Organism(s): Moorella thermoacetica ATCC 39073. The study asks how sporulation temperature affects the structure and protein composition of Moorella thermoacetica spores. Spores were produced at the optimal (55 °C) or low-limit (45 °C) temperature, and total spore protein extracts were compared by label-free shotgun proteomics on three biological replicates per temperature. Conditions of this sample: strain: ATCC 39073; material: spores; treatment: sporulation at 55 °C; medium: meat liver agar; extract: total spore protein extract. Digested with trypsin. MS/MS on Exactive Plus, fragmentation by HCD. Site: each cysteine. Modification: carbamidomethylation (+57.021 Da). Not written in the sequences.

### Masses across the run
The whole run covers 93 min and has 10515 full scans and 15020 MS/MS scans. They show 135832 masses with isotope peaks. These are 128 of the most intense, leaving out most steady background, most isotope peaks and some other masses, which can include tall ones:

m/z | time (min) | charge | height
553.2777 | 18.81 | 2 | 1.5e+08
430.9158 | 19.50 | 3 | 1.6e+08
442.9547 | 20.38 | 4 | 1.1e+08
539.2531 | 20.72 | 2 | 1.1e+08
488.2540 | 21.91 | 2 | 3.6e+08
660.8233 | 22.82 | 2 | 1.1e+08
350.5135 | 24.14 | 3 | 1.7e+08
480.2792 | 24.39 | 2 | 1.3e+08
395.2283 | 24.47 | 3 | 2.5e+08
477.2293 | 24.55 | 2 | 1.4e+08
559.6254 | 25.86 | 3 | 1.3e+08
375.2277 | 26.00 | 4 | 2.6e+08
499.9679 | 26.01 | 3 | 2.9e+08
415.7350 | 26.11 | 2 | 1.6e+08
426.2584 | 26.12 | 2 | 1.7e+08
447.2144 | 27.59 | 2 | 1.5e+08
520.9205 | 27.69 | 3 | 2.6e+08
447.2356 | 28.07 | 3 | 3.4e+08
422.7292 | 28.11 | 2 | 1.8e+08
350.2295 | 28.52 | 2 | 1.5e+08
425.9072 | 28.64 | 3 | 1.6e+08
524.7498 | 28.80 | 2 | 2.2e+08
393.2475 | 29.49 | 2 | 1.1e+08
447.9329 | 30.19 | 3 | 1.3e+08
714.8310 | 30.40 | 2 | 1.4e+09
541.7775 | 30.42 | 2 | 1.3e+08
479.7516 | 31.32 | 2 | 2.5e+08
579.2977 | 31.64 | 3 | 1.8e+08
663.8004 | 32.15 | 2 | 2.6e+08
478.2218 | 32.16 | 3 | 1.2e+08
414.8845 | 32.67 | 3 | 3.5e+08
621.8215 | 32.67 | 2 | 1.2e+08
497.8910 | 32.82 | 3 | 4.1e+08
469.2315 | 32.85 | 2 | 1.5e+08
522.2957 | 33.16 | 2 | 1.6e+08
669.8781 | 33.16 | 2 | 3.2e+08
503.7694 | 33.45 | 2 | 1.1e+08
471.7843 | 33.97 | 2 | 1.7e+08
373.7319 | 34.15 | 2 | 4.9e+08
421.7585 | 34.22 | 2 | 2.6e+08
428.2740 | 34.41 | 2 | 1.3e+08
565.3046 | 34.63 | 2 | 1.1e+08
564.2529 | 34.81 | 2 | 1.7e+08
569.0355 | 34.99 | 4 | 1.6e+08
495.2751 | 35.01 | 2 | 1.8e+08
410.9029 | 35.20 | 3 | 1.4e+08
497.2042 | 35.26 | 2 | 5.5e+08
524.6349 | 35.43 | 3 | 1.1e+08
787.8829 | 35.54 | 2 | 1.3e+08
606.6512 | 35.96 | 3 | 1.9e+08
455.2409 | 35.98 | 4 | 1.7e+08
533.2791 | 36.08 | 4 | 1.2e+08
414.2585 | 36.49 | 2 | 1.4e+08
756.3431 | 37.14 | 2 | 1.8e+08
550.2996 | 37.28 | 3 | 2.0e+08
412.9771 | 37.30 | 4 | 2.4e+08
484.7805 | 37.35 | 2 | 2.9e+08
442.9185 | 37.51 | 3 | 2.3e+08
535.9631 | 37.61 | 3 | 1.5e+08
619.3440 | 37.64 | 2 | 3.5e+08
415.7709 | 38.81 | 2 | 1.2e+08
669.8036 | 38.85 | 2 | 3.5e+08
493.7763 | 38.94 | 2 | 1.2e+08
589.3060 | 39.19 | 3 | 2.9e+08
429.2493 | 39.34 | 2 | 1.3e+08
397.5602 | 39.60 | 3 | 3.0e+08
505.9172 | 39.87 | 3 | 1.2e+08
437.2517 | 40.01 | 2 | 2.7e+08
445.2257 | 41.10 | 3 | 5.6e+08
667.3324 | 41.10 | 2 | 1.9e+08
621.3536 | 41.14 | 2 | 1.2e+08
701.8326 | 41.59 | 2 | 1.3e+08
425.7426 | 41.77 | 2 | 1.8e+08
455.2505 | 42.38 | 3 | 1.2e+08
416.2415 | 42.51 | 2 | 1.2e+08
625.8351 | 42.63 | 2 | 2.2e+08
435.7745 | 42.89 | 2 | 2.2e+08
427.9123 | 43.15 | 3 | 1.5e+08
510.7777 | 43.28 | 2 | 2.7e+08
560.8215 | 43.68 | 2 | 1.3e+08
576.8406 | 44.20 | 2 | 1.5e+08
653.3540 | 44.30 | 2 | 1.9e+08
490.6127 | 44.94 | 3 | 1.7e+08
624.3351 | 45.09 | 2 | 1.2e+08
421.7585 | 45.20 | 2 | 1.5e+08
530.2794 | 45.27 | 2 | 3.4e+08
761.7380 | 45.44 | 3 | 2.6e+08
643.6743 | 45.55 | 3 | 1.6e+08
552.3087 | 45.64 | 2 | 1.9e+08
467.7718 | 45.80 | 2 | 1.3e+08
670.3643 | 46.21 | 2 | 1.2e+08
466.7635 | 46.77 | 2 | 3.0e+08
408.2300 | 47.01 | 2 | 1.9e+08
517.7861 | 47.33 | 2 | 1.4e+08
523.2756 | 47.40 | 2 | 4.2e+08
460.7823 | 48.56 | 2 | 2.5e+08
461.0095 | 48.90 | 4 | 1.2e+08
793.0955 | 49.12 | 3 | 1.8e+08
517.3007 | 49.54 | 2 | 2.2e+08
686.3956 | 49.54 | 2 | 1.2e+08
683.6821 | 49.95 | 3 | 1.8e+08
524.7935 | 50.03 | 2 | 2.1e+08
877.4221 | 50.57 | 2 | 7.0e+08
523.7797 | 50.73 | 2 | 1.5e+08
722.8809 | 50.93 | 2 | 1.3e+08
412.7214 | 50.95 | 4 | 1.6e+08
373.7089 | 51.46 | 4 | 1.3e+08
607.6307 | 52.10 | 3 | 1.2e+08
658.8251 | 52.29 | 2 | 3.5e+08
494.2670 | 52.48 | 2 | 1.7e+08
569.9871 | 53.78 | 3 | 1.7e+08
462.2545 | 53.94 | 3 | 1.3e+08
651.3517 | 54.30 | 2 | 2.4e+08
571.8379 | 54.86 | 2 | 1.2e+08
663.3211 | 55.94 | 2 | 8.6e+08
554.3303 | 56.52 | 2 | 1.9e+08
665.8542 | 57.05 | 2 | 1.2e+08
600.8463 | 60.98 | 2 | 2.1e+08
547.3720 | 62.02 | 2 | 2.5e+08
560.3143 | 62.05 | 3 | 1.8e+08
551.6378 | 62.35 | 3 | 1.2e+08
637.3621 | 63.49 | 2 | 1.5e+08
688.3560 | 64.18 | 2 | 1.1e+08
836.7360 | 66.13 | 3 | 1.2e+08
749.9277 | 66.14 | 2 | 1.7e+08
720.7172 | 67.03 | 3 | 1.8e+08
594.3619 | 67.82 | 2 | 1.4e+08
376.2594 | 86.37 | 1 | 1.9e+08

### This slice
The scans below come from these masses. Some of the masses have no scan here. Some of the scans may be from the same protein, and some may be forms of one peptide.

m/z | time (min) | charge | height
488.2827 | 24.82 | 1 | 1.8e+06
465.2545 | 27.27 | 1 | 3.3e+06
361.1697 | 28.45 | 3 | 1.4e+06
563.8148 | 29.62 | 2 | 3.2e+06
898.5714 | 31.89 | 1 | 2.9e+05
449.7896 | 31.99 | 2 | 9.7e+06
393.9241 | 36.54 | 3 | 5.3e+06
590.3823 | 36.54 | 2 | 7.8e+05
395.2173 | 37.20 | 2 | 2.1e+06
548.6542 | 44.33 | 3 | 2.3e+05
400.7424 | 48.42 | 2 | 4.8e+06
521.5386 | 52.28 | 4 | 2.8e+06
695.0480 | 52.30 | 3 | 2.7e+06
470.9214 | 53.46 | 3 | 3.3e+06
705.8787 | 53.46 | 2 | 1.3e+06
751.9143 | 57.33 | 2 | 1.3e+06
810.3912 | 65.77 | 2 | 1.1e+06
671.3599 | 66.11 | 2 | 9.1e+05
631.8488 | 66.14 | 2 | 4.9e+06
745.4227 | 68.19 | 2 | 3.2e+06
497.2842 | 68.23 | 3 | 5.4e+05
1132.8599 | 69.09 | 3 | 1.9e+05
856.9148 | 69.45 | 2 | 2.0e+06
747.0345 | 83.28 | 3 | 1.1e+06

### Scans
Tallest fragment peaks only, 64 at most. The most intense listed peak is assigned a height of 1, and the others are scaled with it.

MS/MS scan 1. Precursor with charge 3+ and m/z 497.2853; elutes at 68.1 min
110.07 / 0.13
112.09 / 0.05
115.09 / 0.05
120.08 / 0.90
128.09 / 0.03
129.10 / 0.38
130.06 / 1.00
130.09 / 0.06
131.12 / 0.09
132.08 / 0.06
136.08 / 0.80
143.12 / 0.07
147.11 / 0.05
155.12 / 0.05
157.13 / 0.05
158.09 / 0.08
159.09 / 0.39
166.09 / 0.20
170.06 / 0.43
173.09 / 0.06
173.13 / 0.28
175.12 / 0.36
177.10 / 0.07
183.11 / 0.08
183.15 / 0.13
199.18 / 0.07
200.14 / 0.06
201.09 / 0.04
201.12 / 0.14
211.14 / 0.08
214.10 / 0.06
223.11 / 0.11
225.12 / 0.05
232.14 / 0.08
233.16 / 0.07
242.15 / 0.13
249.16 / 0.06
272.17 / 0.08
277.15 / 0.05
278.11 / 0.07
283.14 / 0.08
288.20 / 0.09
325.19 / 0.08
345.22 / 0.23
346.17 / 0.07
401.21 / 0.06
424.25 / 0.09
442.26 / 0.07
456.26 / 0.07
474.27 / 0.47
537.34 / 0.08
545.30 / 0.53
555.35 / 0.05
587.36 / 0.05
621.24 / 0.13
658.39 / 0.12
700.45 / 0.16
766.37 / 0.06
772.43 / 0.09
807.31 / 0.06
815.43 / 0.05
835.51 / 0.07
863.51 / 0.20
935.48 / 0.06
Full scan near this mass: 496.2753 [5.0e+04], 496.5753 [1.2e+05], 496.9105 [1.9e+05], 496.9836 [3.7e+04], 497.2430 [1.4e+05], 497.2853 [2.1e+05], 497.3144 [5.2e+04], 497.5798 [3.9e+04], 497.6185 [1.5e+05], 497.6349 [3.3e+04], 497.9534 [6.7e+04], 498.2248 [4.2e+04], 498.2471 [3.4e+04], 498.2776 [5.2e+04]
Annotated peaks: 175.12 (y1), 345.22 (y3), 474.27 (y4), 545.30 (y5), 658.39 (y6), 772.43 (y7), 935.48 (y8), 242.15 (b2), 442.26 (b4), 555.35 (b5), 158.09 (y1-NH3), 456.26 (y4-H2O), 225.12 (b2-NH3), 325.19 (b3-H2O), 424.25 (b4-H2O), 537.34 (b5-H2O), 815.43 (b7-NH3), 112.09 (imm. R-NH3), 136.08 (imm. Y)
Putative peptide: LQTVLYNLAEAVR [secure]
From: Methionine--tRNA ligase (metG, Q2RMF2)

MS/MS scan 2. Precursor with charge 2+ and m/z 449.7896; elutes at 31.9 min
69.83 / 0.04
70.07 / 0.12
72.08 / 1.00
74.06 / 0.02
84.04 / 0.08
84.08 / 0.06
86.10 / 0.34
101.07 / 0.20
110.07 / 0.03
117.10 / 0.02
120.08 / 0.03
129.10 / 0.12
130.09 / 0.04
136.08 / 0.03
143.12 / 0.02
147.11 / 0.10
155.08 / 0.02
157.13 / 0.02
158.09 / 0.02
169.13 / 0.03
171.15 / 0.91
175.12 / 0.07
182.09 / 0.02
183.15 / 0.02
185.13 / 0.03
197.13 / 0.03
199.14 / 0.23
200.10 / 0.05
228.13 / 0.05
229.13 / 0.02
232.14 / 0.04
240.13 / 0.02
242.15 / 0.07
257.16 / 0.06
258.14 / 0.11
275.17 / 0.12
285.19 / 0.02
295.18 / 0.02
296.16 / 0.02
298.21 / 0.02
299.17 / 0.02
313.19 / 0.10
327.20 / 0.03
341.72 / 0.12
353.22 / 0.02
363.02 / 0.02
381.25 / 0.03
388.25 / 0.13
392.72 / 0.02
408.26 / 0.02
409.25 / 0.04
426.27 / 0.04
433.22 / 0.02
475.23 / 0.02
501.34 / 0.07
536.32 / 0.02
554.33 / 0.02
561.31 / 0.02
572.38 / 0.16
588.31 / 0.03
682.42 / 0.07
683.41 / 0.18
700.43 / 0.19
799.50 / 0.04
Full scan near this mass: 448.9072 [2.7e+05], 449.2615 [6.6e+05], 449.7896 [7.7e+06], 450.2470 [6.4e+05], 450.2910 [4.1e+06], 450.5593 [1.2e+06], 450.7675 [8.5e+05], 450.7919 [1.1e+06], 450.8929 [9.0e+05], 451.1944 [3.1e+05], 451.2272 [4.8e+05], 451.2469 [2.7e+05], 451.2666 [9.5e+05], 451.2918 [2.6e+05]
Annotated peaks: 147.11 (y1), 275.17 (y2), 388.25 (y3), 501.34 (y4), 572.38 (y5), 700.43 (y6), 799.50 (y7), 199.14 (b2), 327.20 (b3), 129.10 (y1-H2O), 130.09 (y1-NH3), 257.16 (y2-H2O), 258.14 (y2-NH3), 683.41 (y6-NH3), 171.15 (a2), 157.13 (internal AL-CO), 185.13 (internal AL), 200.10 (internal QA), 228.13 (internal VQ), 242.15 (internal LQ), 298.21 (internal ALL), 299.17 (internal VQA), 313.19 (internal QAL), 426.27 (internal QALL), 72.08 (imm. V), 84.04 (imm. Q-NH3), 84.08 (imm. K-NH3), 86.10 (imm. L/I), 101.07 (imm. Q)
Putative peptide: VVQALLQK [secure]
From: Methionine--tRNA ligase (metG, Q2RMF2)

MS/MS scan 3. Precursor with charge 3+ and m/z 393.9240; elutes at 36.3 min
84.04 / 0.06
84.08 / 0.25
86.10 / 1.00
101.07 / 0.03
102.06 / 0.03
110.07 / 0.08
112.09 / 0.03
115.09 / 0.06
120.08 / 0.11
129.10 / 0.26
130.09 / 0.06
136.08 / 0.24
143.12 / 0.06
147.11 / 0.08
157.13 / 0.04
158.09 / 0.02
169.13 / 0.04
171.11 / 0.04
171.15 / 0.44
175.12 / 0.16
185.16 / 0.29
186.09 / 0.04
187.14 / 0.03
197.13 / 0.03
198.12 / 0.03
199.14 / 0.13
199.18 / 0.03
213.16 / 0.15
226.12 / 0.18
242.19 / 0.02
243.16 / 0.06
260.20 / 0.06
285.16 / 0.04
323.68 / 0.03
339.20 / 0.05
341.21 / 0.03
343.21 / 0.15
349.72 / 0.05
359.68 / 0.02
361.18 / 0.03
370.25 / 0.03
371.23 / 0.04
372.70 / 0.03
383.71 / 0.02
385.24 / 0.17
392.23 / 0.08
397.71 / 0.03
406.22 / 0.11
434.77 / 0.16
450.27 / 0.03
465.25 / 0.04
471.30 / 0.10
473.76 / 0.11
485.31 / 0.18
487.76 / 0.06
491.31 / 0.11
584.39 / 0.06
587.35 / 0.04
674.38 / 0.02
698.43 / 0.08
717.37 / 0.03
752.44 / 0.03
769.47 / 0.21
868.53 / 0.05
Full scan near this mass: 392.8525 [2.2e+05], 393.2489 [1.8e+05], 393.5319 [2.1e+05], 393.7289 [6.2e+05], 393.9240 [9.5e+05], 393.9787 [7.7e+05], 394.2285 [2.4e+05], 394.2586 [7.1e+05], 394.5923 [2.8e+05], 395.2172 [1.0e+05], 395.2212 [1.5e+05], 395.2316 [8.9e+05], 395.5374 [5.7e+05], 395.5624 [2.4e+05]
Annotated peaks: 175.12 (y1), 343.21 (y3), 471.30 (y4), 584.39 (y5), 698.43 (y6), 349.72 (y6++), 769.47 (y7), 385.24 (y7++), 868.53 (y8), 434.77 (y8++), 491.31 (y9++), 199.14 (b2), 158.09 (y1-NH3), 341.21 (y6-NH3++), 752.44 (y7-NH3), 171.15 (a2), 143.12 (internal VA-CO), 171.11 (internal VA), 185.16 (internal VI-CO), 186.09 (internal AN), 213.16 (internal VI), 242.19 (internal LK), 285.16 (internal VAN), 84.08 (imm. K-NH3), 86.10 (imm. L/I), 112.09 (imm. R-NH3)
Putative peptide: VVIVANLKPAR [secure]
From: Methionine--tRNA ligase (metG, Q2RMF2)

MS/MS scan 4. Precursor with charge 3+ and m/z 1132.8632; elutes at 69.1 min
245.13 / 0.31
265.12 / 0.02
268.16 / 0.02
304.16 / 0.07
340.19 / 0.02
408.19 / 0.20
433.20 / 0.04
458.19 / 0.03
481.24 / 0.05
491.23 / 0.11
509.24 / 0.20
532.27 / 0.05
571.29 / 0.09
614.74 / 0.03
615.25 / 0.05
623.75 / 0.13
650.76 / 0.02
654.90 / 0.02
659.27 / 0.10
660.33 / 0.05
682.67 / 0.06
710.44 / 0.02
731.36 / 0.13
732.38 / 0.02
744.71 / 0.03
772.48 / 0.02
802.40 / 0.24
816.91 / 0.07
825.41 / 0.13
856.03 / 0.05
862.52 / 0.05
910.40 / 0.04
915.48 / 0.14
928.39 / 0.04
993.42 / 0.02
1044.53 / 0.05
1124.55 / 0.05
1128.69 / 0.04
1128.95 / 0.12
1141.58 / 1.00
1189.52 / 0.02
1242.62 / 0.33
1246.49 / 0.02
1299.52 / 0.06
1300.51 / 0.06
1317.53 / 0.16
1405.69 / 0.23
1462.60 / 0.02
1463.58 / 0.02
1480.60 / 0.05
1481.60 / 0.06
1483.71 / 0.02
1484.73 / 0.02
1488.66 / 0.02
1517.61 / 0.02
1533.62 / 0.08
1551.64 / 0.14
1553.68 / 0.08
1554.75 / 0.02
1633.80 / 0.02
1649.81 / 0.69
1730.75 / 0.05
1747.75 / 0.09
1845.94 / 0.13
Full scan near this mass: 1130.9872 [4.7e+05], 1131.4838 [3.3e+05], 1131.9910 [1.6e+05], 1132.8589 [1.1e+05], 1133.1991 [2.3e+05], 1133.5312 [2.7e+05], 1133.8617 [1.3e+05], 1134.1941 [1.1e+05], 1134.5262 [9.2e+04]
Annotated peaks: 304.16 (y2), 433.20 (y3), 532.27 (y4), 660.33 (y5), 731.36 (y6), 802.40 (y7), 915.48 (y8), 1044.53 (y9), 1141.58 (y10), 571.29 (y10++), 1242.62 (y11), 1405.69 (y12), 1649.81 (y14), 825.41 (y14++), 1845.94 (y16), 458.19 (b5), 928.39 (b10), 1246.49 (b14), 1317.53 (b15), 1480.60 (b16), 1551.64 (b17), 1747.75 (b19), 1124.55 (y10-NH3), 910.40 (b10-H2O), 1299.52 (b15-H2O), 1300.51 (b15-NH3), 1462.60 (b16-H2O), 1463.58 (b16-NH3), 1533.62 (b17-H2O), 245.13 (internal PF), 265.12 (internal YT), 268.16 (internal APV), 340.19 (internal PEI), 408.19 (internal PFY), 509.24 (internal PFYT), 1481.60 (b16 isotope)
Putative peptide: VGEGDTGPNTGGM(ox)GAYAPVPFYTPEIAAQVEER [secure]
From: Phosphoribosylamine--glycine ligase (purD, Q2RGV0)

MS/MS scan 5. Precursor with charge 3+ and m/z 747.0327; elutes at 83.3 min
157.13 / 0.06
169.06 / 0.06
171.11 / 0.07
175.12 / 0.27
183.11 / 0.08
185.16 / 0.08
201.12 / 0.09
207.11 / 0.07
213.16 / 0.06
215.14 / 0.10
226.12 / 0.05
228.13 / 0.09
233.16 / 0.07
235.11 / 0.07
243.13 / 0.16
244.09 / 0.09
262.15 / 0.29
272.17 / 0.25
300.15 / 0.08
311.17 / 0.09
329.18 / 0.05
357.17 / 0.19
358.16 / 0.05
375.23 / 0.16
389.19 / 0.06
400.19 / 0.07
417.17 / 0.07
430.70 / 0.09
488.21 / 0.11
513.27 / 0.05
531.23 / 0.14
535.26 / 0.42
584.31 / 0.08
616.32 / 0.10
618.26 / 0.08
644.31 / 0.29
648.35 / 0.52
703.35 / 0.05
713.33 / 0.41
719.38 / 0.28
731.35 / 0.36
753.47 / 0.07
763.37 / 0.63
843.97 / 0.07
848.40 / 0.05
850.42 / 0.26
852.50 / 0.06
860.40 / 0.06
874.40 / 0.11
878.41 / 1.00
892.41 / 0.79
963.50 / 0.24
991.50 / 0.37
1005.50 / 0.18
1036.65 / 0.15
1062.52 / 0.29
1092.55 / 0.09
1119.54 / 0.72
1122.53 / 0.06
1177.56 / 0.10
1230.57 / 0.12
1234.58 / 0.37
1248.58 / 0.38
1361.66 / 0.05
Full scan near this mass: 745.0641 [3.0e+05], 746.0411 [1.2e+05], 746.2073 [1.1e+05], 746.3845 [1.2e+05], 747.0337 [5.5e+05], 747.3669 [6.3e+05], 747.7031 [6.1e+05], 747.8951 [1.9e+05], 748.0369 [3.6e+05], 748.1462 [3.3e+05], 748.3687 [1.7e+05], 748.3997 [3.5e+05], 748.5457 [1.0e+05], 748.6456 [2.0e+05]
Annotated peaks: 175.12 (y1), 262.15 (y2), 375.23 (y3), 535.26 (y4), 648.35 (y5), 763.37 (y6), 892.41 (y7), 1005.50 (y8), 1062.52 (y9), 1119.54 (y10), 1248.58 (y11), 1361.66 (y12), 400.19 (b3), 531.23 (b4), 644.31 (b5), 731.35 (b6), 878.41 (b7), 991.50 (b8), 1177.56 (b10), 1234.58 (b11), 874.40 (y7-H2O), 1230.57 (y11-H2O), 713.33 (b6-H2O), 357.17 (b6-H2O++), 860.40 (b7-H2O), 430.70 (b7-H2O++), 616.32 (a5), 703.35 (a6), 850.42 (a7), 963.50 (a8), 171.11 (internal GL), 183.11 (internal IS-H2O), 201.12 (internal IS), 207.11 (internal SF-CO), 215.14 (internal IE-CO), 228.13 (internal GGL), 235.11 (internal SF), 243.13 (internal IE), 244.09 (internal NE), 300.15 (internal IEG), 358.16 (internal LED), 488.21 (internal NEMI)
Putative peptide: RNEMISFIEGGLEDLCISR [secure]
From: Methionine--tRNA ligase (metG, Q2RMF2)

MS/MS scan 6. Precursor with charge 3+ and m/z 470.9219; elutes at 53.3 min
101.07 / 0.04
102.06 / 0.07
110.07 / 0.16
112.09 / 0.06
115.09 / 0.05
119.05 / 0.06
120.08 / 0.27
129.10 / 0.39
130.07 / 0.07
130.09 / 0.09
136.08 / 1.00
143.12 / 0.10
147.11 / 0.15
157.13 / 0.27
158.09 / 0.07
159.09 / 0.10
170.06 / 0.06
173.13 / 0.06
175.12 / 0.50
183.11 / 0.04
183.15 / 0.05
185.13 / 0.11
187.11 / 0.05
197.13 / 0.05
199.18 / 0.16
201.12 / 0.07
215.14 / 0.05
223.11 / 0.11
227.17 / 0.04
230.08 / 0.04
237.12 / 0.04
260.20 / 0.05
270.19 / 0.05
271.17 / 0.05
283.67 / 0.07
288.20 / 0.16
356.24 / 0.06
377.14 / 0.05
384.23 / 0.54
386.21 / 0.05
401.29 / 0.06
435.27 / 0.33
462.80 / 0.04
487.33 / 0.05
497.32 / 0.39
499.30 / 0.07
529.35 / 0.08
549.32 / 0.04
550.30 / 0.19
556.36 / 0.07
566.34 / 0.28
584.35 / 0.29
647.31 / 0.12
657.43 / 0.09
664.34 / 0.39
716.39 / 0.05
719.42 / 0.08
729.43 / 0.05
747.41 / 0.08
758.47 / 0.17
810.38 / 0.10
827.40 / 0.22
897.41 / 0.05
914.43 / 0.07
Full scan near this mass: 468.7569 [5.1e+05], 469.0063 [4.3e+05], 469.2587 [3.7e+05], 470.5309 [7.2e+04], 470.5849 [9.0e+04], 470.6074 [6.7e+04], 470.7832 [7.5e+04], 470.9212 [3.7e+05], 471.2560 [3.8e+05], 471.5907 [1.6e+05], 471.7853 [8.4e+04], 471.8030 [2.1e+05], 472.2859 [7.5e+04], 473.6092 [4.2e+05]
Annotated peaks: 175.12 (y1), 288.20 (y2), 435.27 (y3), 550.30 (y4), 664.34 (y5), 827.40 (y6), 914.43 (y7), 270.19 (b2), 384.23 (b3), 497.32 (b4), 584.35 (b5), 747.41 (b6), 158.09 (y1-NH3), 271.17 (y2-NH3), 647.31 (y5-NH3), 810.38 (y6-NH3), 897.41 (y7-NH3), 566.34 (b5-H2O), 283.67 (b5-H2O++), 356.24 (a3), 556.36 (a5), 719.42 (a6), 173.13 (internal IS-CO), 183.11 (internal IS-H2O), 201.12 (internal IS), 230.08 (internal ND), 377.14 (internal NDF), 112.09 (imm. R-NH3), 120.08 (imm. F), 136.08 (imm. Y)
Putative peptide: RLNISYNDFIR [secure]
From: Methionine--tRNA ligase (metG, Q2RMF2)

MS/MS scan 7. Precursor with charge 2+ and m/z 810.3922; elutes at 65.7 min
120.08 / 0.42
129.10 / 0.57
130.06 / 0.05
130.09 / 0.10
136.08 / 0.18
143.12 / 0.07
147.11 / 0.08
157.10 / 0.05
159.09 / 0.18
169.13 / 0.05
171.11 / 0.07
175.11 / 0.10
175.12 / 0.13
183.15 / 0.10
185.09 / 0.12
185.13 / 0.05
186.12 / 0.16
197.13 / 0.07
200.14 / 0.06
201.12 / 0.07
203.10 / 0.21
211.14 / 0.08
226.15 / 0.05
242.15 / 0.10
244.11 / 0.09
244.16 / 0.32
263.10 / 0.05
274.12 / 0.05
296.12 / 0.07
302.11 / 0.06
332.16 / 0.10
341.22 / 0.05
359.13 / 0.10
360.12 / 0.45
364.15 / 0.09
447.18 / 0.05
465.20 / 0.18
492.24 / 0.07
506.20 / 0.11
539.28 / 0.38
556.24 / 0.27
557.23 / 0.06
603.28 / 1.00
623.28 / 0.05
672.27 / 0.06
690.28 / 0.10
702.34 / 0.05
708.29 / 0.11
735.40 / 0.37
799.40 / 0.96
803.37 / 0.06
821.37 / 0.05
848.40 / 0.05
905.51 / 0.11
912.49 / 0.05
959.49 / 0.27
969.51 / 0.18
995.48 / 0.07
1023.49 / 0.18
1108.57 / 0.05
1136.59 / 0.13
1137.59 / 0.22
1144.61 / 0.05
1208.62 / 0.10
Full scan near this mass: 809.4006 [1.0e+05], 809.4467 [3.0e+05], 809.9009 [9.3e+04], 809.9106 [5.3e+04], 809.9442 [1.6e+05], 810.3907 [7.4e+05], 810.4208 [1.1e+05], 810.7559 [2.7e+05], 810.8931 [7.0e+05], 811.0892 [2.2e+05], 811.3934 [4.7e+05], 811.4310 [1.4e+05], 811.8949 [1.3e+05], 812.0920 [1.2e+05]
Annotated peaks: 147.11 (y1), 244.16 (y2), 603.28 (y5), 799.40 (y7), 969.51 (y9), 203.10 (b2), 465.20 (b4), 708.29 (b6), 821.37 (b7), 129.10 (y1-H2O), 130.09 (y1-NH3), 226.15 (y2-H2O), 539.28 (y5-CH4SO), 735.40 (y7-CH4SO), 905.51 (y9-CH4SO), 185.09 (b2-H2O), 332.16 (b3-H2O), 447.18 (b4-H2O), 690.28 (b6-H2O), 803.37 (b7-H2O), 175.11 (a2), 143.12 (internal GI-CO), 169.13 (internal PV-CO), 171.11 (internal GI), 183.15 (internal IP-CO), 197.13 (internal PV), 211.14 (internal IP), 244.11 (internal WG), 263.10 (internal FD), 274.12 (internal DW-CO), 302.11 (internal DW), 359.13 (internal DWG), 360.12 (internal PM(ox)D), 364.15 (internal TFD), 506.20 (internal FDWG), 556.24 (internal PVPM(ox)D), 120.08 (imm. F), 159.09 (imm. W)
Putative peptide: TTFDWGIPVPM(ox)DPK [secure]
From: Methionine--tRNA ligase (metG, Q2RMF2)

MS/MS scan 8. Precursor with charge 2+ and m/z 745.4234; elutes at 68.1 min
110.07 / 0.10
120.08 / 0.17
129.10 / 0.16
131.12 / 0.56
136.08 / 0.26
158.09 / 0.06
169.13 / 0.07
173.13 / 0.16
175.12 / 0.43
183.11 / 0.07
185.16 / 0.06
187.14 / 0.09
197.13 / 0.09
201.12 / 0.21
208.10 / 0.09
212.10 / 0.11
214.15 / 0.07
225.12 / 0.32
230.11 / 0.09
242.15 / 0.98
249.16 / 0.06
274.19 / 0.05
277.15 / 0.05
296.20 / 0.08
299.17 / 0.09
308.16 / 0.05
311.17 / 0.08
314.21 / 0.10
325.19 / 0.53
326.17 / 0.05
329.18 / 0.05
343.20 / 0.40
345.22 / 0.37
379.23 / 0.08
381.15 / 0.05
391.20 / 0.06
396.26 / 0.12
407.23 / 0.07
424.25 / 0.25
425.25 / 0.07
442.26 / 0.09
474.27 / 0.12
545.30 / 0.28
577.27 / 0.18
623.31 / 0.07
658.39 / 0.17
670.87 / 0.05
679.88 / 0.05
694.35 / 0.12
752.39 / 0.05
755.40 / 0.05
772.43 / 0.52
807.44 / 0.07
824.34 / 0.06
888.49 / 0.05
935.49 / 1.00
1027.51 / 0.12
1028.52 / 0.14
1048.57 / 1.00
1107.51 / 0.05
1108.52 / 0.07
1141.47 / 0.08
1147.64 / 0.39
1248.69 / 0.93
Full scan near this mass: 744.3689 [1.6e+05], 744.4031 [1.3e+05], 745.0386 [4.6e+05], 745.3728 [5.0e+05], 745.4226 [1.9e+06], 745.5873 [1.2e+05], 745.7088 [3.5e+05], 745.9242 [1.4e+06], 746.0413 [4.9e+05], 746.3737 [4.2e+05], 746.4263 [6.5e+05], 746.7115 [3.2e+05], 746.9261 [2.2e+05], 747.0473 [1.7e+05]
The same neutral mass as scan 1, at another charge and at about the same time. The peaks in common include that scan's b4, y1, y3, y4, y5, y6, y7 and y8.
Annotated peaks: 175.12 (y1), 274.19 (y2), 345.22 (y3), 474.27 (y4), 545.30 (y5), 658.39 (y6), 772.43 (y7), 935.49 (y8), 1048.57 (y9), 1147.64 (y10), 1248.69 (y11), 242.15 (b2), 343.20 (b3), 442.26 (b4), 158.09 (y1-NH3), 755.40 (y7-NH3), 679.88 (y12-H2O++), 225.12 (b2-NH3), 325.19 (b3-H2O), 326.17 (b3-NH3), 424.25 (b4-H2O), 214.15 (a2), 173.13 (internal TV-CO), 183.11 (internal TV-H2O), 201.12 (internal TV), 212.10 (internal QT-H2O), 230.11 (internal QT), 249.16 (internal LY-CO), 277.15 (internal LY), 296.20 (internal TVL-H2O), 299.17 (internal NLA), 311.17 (internal QTV-H2O), 314.21 (internal TVL), 329.18 (internal QTV), 391.20 (internal LYN), 136.08 (imm. Y)
Putative peptide: LQTVLYNLAEAVR [secure]
From: Methionine--tRNA ligase (metG, Q2RMF2)

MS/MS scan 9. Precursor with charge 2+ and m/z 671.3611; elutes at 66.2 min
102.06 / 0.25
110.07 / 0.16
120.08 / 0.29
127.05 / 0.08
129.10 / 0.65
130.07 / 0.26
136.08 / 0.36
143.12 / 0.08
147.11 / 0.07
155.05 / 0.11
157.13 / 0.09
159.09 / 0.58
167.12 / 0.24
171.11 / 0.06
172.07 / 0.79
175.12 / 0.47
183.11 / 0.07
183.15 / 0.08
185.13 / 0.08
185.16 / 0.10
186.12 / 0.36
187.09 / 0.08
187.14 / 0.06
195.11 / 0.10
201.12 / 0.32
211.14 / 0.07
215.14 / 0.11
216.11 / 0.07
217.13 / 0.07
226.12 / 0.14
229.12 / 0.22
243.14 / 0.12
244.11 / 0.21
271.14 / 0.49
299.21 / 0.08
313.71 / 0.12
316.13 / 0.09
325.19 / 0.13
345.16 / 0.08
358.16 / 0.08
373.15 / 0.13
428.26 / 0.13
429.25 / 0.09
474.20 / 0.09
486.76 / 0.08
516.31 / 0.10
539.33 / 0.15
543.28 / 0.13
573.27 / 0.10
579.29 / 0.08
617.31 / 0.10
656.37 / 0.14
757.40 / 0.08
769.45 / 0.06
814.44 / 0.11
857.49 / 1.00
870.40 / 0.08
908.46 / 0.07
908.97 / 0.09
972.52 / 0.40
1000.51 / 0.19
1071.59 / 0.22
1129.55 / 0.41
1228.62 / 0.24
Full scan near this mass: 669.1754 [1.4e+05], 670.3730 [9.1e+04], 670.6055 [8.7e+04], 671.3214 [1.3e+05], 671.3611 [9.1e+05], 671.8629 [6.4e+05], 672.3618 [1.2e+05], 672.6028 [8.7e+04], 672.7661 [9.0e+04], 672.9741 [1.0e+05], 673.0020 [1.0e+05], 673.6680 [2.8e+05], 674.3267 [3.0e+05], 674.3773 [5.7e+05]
Annotated peaks: 175.12 (y1), 516.31 (y4), 857.49 (y7), 429.25 (y7++), 972.52 (y8), 486.76 (y8++), 1071.59 (y9), 172.07 (b2), 271.14 (b3), 155.05 (b2-NH3), 243.14 (a3)
Putative peptide: GNVVDPMILIDR [secure]
From: Methionine--tRNA ligase (metG, Q2RMF2)

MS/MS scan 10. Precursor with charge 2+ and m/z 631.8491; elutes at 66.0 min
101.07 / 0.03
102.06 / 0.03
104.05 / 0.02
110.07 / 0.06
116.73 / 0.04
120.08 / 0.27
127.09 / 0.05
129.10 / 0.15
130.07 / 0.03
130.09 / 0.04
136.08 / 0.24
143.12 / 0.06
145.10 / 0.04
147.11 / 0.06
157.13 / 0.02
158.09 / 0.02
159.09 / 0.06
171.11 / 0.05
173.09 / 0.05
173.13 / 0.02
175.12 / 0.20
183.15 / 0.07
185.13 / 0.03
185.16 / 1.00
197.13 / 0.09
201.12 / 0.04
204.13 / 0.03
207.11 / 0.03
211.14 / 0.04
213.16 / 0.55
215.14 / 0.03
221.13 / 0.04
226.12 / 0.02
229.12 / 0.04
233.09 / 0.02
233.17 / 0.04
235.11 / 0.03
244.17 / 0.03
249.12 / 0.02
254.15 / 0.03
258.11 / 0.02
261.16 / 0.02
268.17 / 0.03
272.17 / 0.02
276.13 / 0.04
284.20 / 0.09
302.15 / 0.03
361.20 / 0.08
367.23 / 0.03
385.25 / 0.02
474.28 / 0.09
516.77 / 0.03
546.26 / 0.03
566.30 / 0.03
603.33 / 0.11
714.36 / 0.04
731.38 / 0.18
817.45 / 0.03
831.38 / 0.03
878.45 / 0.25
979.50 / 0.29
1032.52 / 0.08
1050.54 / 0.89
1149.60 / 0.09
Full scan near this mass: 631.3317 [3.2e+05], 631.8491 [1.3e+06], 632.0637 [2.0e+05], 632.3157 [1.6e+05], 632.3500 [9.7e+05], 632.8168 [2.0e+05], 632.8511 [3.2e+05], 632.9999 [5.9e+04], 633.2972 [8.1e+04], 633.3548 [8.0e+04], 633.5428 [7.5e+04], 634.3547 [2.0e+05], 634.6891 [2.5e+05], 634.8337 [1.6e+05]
Annotated peaks: 175.12 (y1), 361.20 (y2), 474.28 (y3), 603.33 (y4), 731.38 (y5), 878.45 (y6), 979.50 (y7), 1050.54 (y8), 1149.60 (y9), 213.16 (b2), 284.20 (b3), 385.25 (b4), 158.09 (y1-NH3), 714.36 (y5-NH3), 1032.52 (y8-H2O), 516.77 (y8-H2O++), 566.30 (y9-H2O++), 367.23 (b4-H2O), 185.16 (a2), 143.12 (internal VA-CO), 145.10 (internal AT-CO), 171.11 (internal VA), 173.09 (internal AT), 221.13 (internal TF-CO), 249.12 (internal TF), 258.11 (internal QE), 276.13 (internal FQ), 101.07 (imm. Q), 102.06 (imm. E), 120.08 (imm. F), 159.09 (imm. W)
Putative peptide: IVATFQELWR [secure]
From: Methionine--tRNA ligase (metG, Q2RMF2)

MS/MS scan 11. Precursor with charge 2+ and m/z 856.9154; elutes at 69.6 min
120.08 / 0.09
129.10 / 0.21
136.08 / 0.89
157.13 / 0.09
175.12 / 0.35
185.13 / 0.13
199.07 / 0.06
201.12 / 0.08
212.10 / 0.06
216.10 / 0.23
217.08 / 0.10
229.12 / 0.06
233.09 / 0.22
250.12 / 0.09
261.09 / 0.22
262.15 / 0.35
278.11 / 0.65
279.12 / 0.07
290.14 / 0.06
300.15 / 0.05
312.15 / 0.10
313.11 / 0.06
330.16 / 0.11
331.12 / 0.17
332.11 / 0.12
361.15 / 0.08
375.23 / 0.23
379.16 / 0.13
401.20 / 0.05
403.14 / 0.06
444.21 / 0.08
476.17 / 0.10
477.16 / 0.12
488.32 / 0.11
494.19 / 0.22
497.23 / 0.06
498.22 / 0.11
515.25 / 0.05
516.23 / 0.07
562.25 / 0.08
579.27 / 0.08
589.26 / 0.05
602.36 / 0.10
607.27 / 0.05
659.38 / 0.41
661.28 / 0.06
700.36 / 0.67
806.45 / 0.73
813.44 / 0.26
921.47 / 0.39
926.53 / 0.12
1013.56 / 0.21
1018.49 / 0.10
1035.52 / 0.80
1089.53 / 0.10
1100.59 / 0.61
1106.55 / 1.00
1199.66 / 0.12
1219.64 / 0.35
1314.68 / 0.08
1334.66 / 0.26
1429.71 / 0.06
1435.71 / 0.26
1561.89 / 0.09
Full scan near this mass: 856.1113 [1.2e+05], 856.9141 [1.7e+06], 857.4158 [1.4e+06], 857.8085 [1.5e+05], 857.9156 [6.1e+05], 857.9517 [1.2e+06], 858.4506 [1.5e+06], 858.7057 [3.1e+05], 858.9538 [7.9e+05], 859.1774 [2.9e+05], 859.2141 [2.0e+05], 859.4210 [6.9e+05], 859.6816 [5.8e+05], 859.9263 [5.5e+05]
Annotated peaks: 175.12 (y1), 262.15 (y2), 375.23 (y3), 488.32 (y4), 602.36 (y5), 659.38 (y6), 806.45 (y7), 921.47 (y8), 1035.52 (y9), 1106.55 (y10), 1219.64 (y11), 1334.66 (y12), 1435.71 (y13), 278.11 (b2), 379.16 (b3), 494.19 (b4), 607.27 (b5), 1018.49 (y9-NH3), 1089.53 (y10-NH3), 261.09 (b2-NH3), 361.15 (b3-H2O), 476.17 (b4-H2O), 477.16 (b4-NH3), 589.26 (b5-H2O), 661.28 (b6-NH3), 250.12 (a2), 579.27 (a5), 157.13 (internal LA-CO), 185.13 (internal LA), 199.07 (internal TD-H2O), 201.12 (internal LS), 216.10 (internal NT), 217.08 (internal TD), 229.12 (internal DL), 300.15 (internal DLA), 312.15 (internal TDL-H2O), 313.11 (internal NTD-H2O), 330.16 (internal TDL), 331.12 (internal NTD), 401.20 (internal TDLA), 444.21 (internal NTDL), 120.08 (imm. F), 136.08 (imm. Y)
Putative peptide: YNTDLANDFGNLLSR [secure]
From: Methionine--tRNA ligase (metG, Q2RMF2)

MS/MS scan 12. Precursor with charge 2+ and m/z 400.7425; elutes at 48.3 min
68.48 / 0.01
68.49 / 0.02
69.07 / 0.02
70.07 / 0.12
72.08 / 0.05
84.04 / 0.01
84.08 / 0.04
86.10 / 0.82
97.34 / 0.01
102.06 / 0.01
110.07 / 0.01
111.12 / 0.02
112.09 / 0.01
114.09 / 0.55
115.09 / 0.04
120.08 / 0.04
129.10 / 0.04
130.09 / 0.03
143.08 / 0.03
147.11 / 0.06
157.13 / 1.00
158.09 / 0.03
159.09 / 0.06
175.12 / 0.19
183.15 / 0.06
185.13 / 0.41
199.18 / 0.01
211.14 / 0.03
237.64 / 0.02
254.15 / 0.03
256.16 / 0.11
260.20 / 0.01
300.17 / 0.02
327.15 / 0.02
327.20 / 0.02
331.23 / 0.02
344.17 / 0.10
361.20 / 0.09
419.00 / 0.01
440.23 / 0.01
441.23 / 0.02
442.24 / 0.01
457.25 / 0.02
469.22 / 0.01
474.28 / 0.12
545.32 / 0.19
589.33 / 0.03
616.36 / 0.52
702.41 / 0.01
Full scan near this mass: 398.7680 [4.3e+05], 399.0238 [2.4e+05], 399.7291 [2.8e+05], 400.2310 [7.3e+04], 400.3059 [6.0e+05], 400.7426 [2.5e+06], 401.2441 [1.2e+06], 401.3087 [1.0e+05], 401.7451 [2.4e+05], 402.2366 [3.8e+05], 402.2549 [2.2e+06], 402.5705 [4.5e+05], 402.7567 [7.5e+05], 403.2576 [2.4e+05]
Annotated peaks: 175.12 (y1), 361.20 (y2), 474.28 (y3), 545.32 (y4), 616.36 (y5), 185.13 (b2), 256.16 (b3), 327.20 (b4), 158.09 (y1-NH3), 344.17 (y2-NH3), 457.25 (y3-NH3), 300.17 (y5-NH3++), 157.13 (a2), 115.09 (internal AA-CO), 143.08 (internal AA), 442.24 (internal AAIW), 86.10 (imm. L/I), 112.09 (imm. R-NH3), 159.09 (imm. W)
Putative peptide: ALAAIWR [secure]
From: Methionine--tRNA ligase (metG, Q2RMF2)

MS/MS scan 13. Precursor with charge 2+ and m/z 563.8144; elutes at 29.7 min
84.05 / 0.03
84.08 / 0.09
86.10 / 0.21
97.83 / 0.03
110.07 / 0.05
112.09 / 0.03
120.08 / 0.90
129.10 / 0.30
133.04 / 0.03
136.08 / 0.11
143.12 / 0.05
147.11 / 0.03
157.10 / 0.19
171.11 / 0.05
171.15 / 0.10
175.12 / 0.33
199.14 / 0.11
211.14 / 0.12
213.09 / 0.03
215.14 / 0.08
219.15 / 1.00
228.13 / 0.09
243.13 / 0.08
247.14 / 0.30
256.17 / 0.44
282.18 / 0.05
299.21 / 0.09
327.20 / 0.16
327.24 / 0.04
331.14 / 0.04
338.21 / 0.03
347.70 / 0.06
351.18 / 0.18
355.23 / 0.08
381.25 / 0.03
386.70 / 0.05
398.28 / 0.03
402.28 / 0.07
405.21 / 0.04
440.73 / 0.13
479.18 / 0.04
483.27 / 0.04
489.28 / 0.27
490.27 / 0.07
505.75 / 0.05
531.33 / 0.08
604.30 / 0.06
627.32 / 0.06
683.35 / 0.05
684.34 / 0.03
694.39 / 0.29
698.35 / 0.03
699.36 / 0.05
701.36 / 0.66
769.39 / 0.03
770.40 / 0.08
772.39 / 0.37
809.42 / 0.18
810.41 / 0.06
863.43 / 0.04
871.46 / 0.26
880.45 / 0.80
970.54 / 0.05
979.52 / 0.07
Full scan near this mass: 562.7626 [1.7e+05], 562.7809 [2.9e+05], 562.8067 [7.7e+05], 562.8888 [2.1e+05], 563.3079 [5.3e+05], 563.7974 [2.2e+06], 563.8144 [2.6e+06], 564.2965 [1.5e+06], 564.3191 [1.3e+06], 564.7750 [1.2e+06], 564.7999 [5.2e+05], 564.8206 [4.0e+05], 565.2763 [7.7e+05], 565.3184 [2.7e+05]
Annotated peaks: 175.12 (y1), 489.28 (y5), 604.30 (y6), 701.36 (y7), 351.18 (y7++), 772.39 (y8), 386.70 (y8++), 871.46 (y9), 970.54 (y10), 157.10 (b2), 256.17 (b3), 355.23 (b4), 683.35 (y7-H2O), 684.34 (y7-NH3), 129.10 (a2), 327.24 (a4), 112.09 (imm. R-NH3)
Putative peptide: GVVVAPDAATAR [secure]
From: Phosphoribosylamine--glycine ligase (purD, Q2RGV0)
Probably mixed in: FVADYEVKR, 2+, precursor 563.80. Ions: 247.14 (b2), 402.28 (y3), 531.33 (y4), 694.39 (y5), 809.42 (y6), 880.45 (y7), 979.52 (y8)

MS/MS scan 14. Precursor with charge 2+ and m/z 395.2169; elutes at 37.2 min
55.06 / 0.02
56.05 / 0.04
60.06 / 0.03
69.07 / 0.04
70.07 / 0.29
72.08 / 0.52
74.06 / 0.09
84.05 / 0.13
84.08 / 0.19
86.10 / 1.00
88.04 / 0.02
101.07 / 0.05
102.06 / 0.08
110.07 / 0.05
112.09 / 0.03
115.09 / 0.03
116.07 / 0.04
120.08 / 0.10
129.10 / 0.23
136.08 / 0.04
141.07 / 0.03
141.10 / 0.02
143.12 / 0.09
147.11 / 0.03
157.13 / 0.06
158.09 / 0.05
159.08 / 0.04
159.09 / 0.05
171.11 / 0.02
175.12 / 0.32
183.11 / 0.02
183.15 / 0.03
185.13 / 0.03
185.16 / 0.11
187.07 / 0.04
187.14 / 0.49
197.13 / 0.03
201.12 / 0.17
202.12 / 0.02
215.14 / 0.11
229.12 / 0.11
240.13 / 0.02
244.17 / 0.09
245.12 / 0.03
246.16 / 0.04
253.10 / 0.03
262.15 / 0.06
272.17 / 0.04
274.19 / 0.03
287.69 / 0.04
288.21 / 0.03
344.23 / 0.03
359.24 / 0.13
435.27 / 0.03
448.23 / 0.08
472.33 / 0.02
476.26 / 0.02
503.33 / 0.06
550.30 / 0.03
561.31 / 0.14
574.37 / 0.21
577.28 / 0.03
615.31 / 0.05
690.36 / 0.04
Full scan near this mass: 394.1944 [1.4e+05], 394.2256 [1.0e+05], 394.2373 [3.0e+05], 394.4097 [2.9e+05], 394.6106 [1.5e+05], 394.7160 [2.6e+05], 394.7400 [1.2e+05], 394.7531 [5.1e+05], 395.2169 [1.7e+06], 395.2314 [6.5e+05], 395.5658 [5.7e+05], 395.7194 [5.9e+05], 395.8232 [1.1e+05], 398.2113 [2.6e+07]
Annotated peaks: 175.12 (y1), 272.17 (y2), 187.07 (b2), 615.31 (b6), 158.09 (y1-NH3), 159.08 (a2), 70.07 (imm. P), 84.05 (imm. E-H2O), 86.10 (imm. L/I), 102.06 (imm. E), 112.09 (imm. R-NH3), 120.08 (imm. F)
Putative peptide: GEALFPR [uncertain]
From: Methionine--tRNA ligase (metG, Q2RMF2), if the peptide is right

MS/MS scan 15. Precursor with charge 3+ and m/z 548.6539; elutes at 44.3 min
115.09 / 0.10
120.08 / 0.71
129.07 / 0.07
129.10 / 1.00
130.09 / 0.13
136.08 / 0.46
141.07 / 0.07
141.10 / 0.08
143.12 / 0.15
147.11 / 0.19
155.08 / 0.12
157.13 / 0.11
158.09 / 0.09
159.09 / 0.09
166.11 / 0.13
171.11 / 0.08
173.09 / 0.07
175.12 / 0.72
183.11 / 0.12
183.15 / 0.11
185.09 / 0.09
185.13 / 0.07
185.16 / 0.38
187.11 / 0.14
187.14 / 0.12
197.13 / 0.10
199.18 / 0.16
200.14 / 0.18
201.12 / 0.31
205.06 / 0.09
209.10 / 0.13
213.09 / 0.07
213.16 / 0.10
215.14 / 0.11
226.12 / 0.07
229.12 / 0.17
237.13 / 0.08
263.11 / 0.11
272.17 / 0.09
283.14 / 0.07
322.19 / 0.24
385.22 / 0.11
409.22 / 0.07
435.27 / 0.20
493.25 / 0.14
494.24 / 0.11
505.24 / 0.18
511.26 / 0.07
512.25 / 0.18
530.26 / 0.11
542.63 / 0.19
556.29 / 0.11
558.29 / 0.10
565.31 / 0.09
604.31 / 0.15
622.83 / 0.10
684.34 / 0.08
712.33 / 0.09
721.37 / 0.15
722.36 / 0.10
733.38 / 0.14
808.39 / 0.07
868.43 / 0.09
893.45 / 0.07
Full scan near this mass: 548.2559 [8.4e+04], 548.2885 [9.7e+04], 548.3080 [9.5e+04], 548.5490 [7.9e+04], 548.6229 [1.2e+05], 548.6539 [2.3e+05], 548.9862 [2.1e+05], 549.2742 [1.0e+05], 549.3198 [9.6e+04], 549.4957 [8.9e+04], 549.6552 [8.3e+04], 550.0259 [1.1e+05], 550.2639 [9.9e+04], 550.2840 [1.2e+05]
Annotated peaks: none made
Putative peptide: no peptide assigned

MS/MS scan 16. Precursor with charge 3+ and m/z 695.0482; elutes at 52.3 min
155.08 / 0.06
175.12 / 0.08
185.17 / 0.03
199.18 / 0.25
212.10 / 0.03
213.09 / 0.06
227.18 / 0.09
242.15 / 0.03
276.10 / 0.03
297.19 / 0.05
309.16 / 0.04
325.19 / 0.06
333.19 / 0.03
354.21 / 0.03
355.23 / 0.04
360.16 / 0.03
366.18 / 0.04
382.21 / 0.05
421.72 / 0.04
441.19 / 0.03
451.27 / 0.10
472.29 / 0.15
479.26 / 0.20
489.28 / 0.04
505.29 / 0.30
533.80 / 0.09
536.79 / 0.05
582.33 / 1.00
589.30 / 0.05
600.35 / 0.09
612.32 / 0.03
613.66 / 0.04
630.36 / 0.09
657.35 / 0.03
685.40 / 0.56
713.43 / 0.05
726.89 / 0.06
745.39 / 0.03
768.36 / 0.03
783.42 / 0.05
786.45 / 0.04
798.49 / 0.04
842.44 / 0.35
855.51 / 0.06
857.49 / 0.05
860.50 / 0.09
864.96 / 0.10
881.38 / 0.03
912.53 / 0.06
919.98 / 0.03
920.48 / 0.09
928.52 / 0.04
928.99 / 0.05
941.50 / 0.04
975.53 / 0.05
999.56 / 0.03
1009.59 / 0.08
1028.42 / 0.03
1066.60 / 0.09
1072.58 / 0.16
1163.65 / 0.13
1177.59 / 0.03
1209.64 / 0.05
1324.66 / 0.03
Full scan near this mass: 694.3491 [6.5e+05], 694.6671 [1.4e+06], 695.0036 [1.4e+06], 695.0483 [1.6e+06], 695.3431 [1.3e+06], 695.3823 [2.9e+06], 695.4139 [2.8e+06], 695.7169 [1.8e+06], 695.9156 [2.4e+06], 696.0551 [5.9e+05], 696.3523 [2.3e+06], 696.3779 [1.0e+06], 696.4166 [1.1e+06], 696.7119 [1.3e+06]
Annotated peaks: 175.12 (y1), 472.29 (y4), 600.35 (y5), 713.43 (y6), 860.50 (y7), 975.53 (y8), 1072.58 (y9), 536.79 (y9++), 1209.64 (y10), 1324.66 (y11), 726.89 (y12++), 783.42 (y13++), 864.96 (y14++), 928.99 (y15++), 227.18 (b2), 355.23 (b3), 612.32 (b10++), 582.33 (y5-H2O), 479.26 (y8-H2O++), 919.98 (y15-H2O++), 920.48 (y15-NH3++), 199.18 (a2), 213.09 (internal PD), 242.15 (internal LQ), 325.19 (internal QPV), 360.16 (internal PDF)
Putative peptide: LLQYIKDHPDFIQPVTR [secure]
From: Methionine--tRNA ligase (metG, Q2RMF2)
Probably mixed in: IIPGPGGLPVGVTGR, 2+, precursor 695.41. Ions: 333.19 (y3), 489.28 (y5), 685.40 (y7), 798.49 (y8), 855.51 (y9), 912.53 (y10), 1066.60 (y12), 1163.65 (y13)

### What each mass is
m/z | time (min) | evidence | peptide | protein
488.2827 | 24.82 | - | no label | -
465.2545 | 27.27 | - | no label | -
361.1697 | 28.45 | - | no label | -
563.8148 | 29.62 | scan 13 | GVVVAPDAATAR | purD
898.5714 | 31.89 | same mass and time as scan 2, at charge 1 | VVQALLQK | metG
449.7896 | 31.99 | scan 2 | VVQALLQK | metG
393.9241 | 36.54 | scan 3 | VVIVANLKPAR | metG
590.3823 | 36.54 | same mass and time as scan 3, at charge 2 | VVIVANLKPAR | metG
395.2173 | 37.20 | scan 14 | GEALFPR (only a guess) | metG, if the peptide is right
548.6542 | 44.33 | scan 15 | no label | -
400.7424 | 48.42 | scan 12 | ALAAIWR | metG
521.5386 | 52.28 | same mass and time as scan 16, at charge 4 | LLQYIKDHPDFIQPVTR | metG
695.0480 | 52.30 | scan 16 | LLQYIKDHPDFIQPVTR | metG
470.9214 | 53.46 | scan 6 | RLNISYNDFIR | metG
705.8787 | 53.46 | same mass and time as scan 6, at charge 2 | RLNISYNDFIR | metG
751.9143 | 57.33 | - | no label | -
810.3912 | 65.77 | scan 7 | TTFDWGIPVPM(ox)DPK | metG
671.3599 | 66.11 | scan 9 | GNVVDPMILIDR | metG
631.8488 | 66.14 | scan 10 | IVATFQELWR | metG
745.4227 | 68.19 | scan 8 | LQTVLYNLAEAVR | metG
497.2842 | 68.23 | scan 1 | LQTVLYNLAEAVR | metG
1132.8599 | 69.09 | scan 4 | VGEGDTGPNTGGM(ox)GAYAPVPFYTPEIAAQVEER | purD
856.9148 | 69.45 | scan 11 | YNTDLANDFGNLLSR | metG
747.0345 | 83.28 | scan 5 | RNEMISFIEGGLEDLCISR | metG

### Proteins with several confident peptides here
- Scans 1, 2, 3, 5, 6, 7, 8, 9, 10, 11, 12 and 16: 11 peptides of Methionine--tRNA ligase (metG, Q2RMF2). These scans cover residues 75-95, 104-111, 171-220, 303-314, 345-359, 408-414, 441-453 and 606-616 of its 651 residues. Scan 14 may belong here too.
- Scans 4 and 13: 2 peptides of Phosphoribosylamine--glycine ligase (purD, Q2RGV0). These scans cover residues 152-163 and 215-247 of its 421 residues.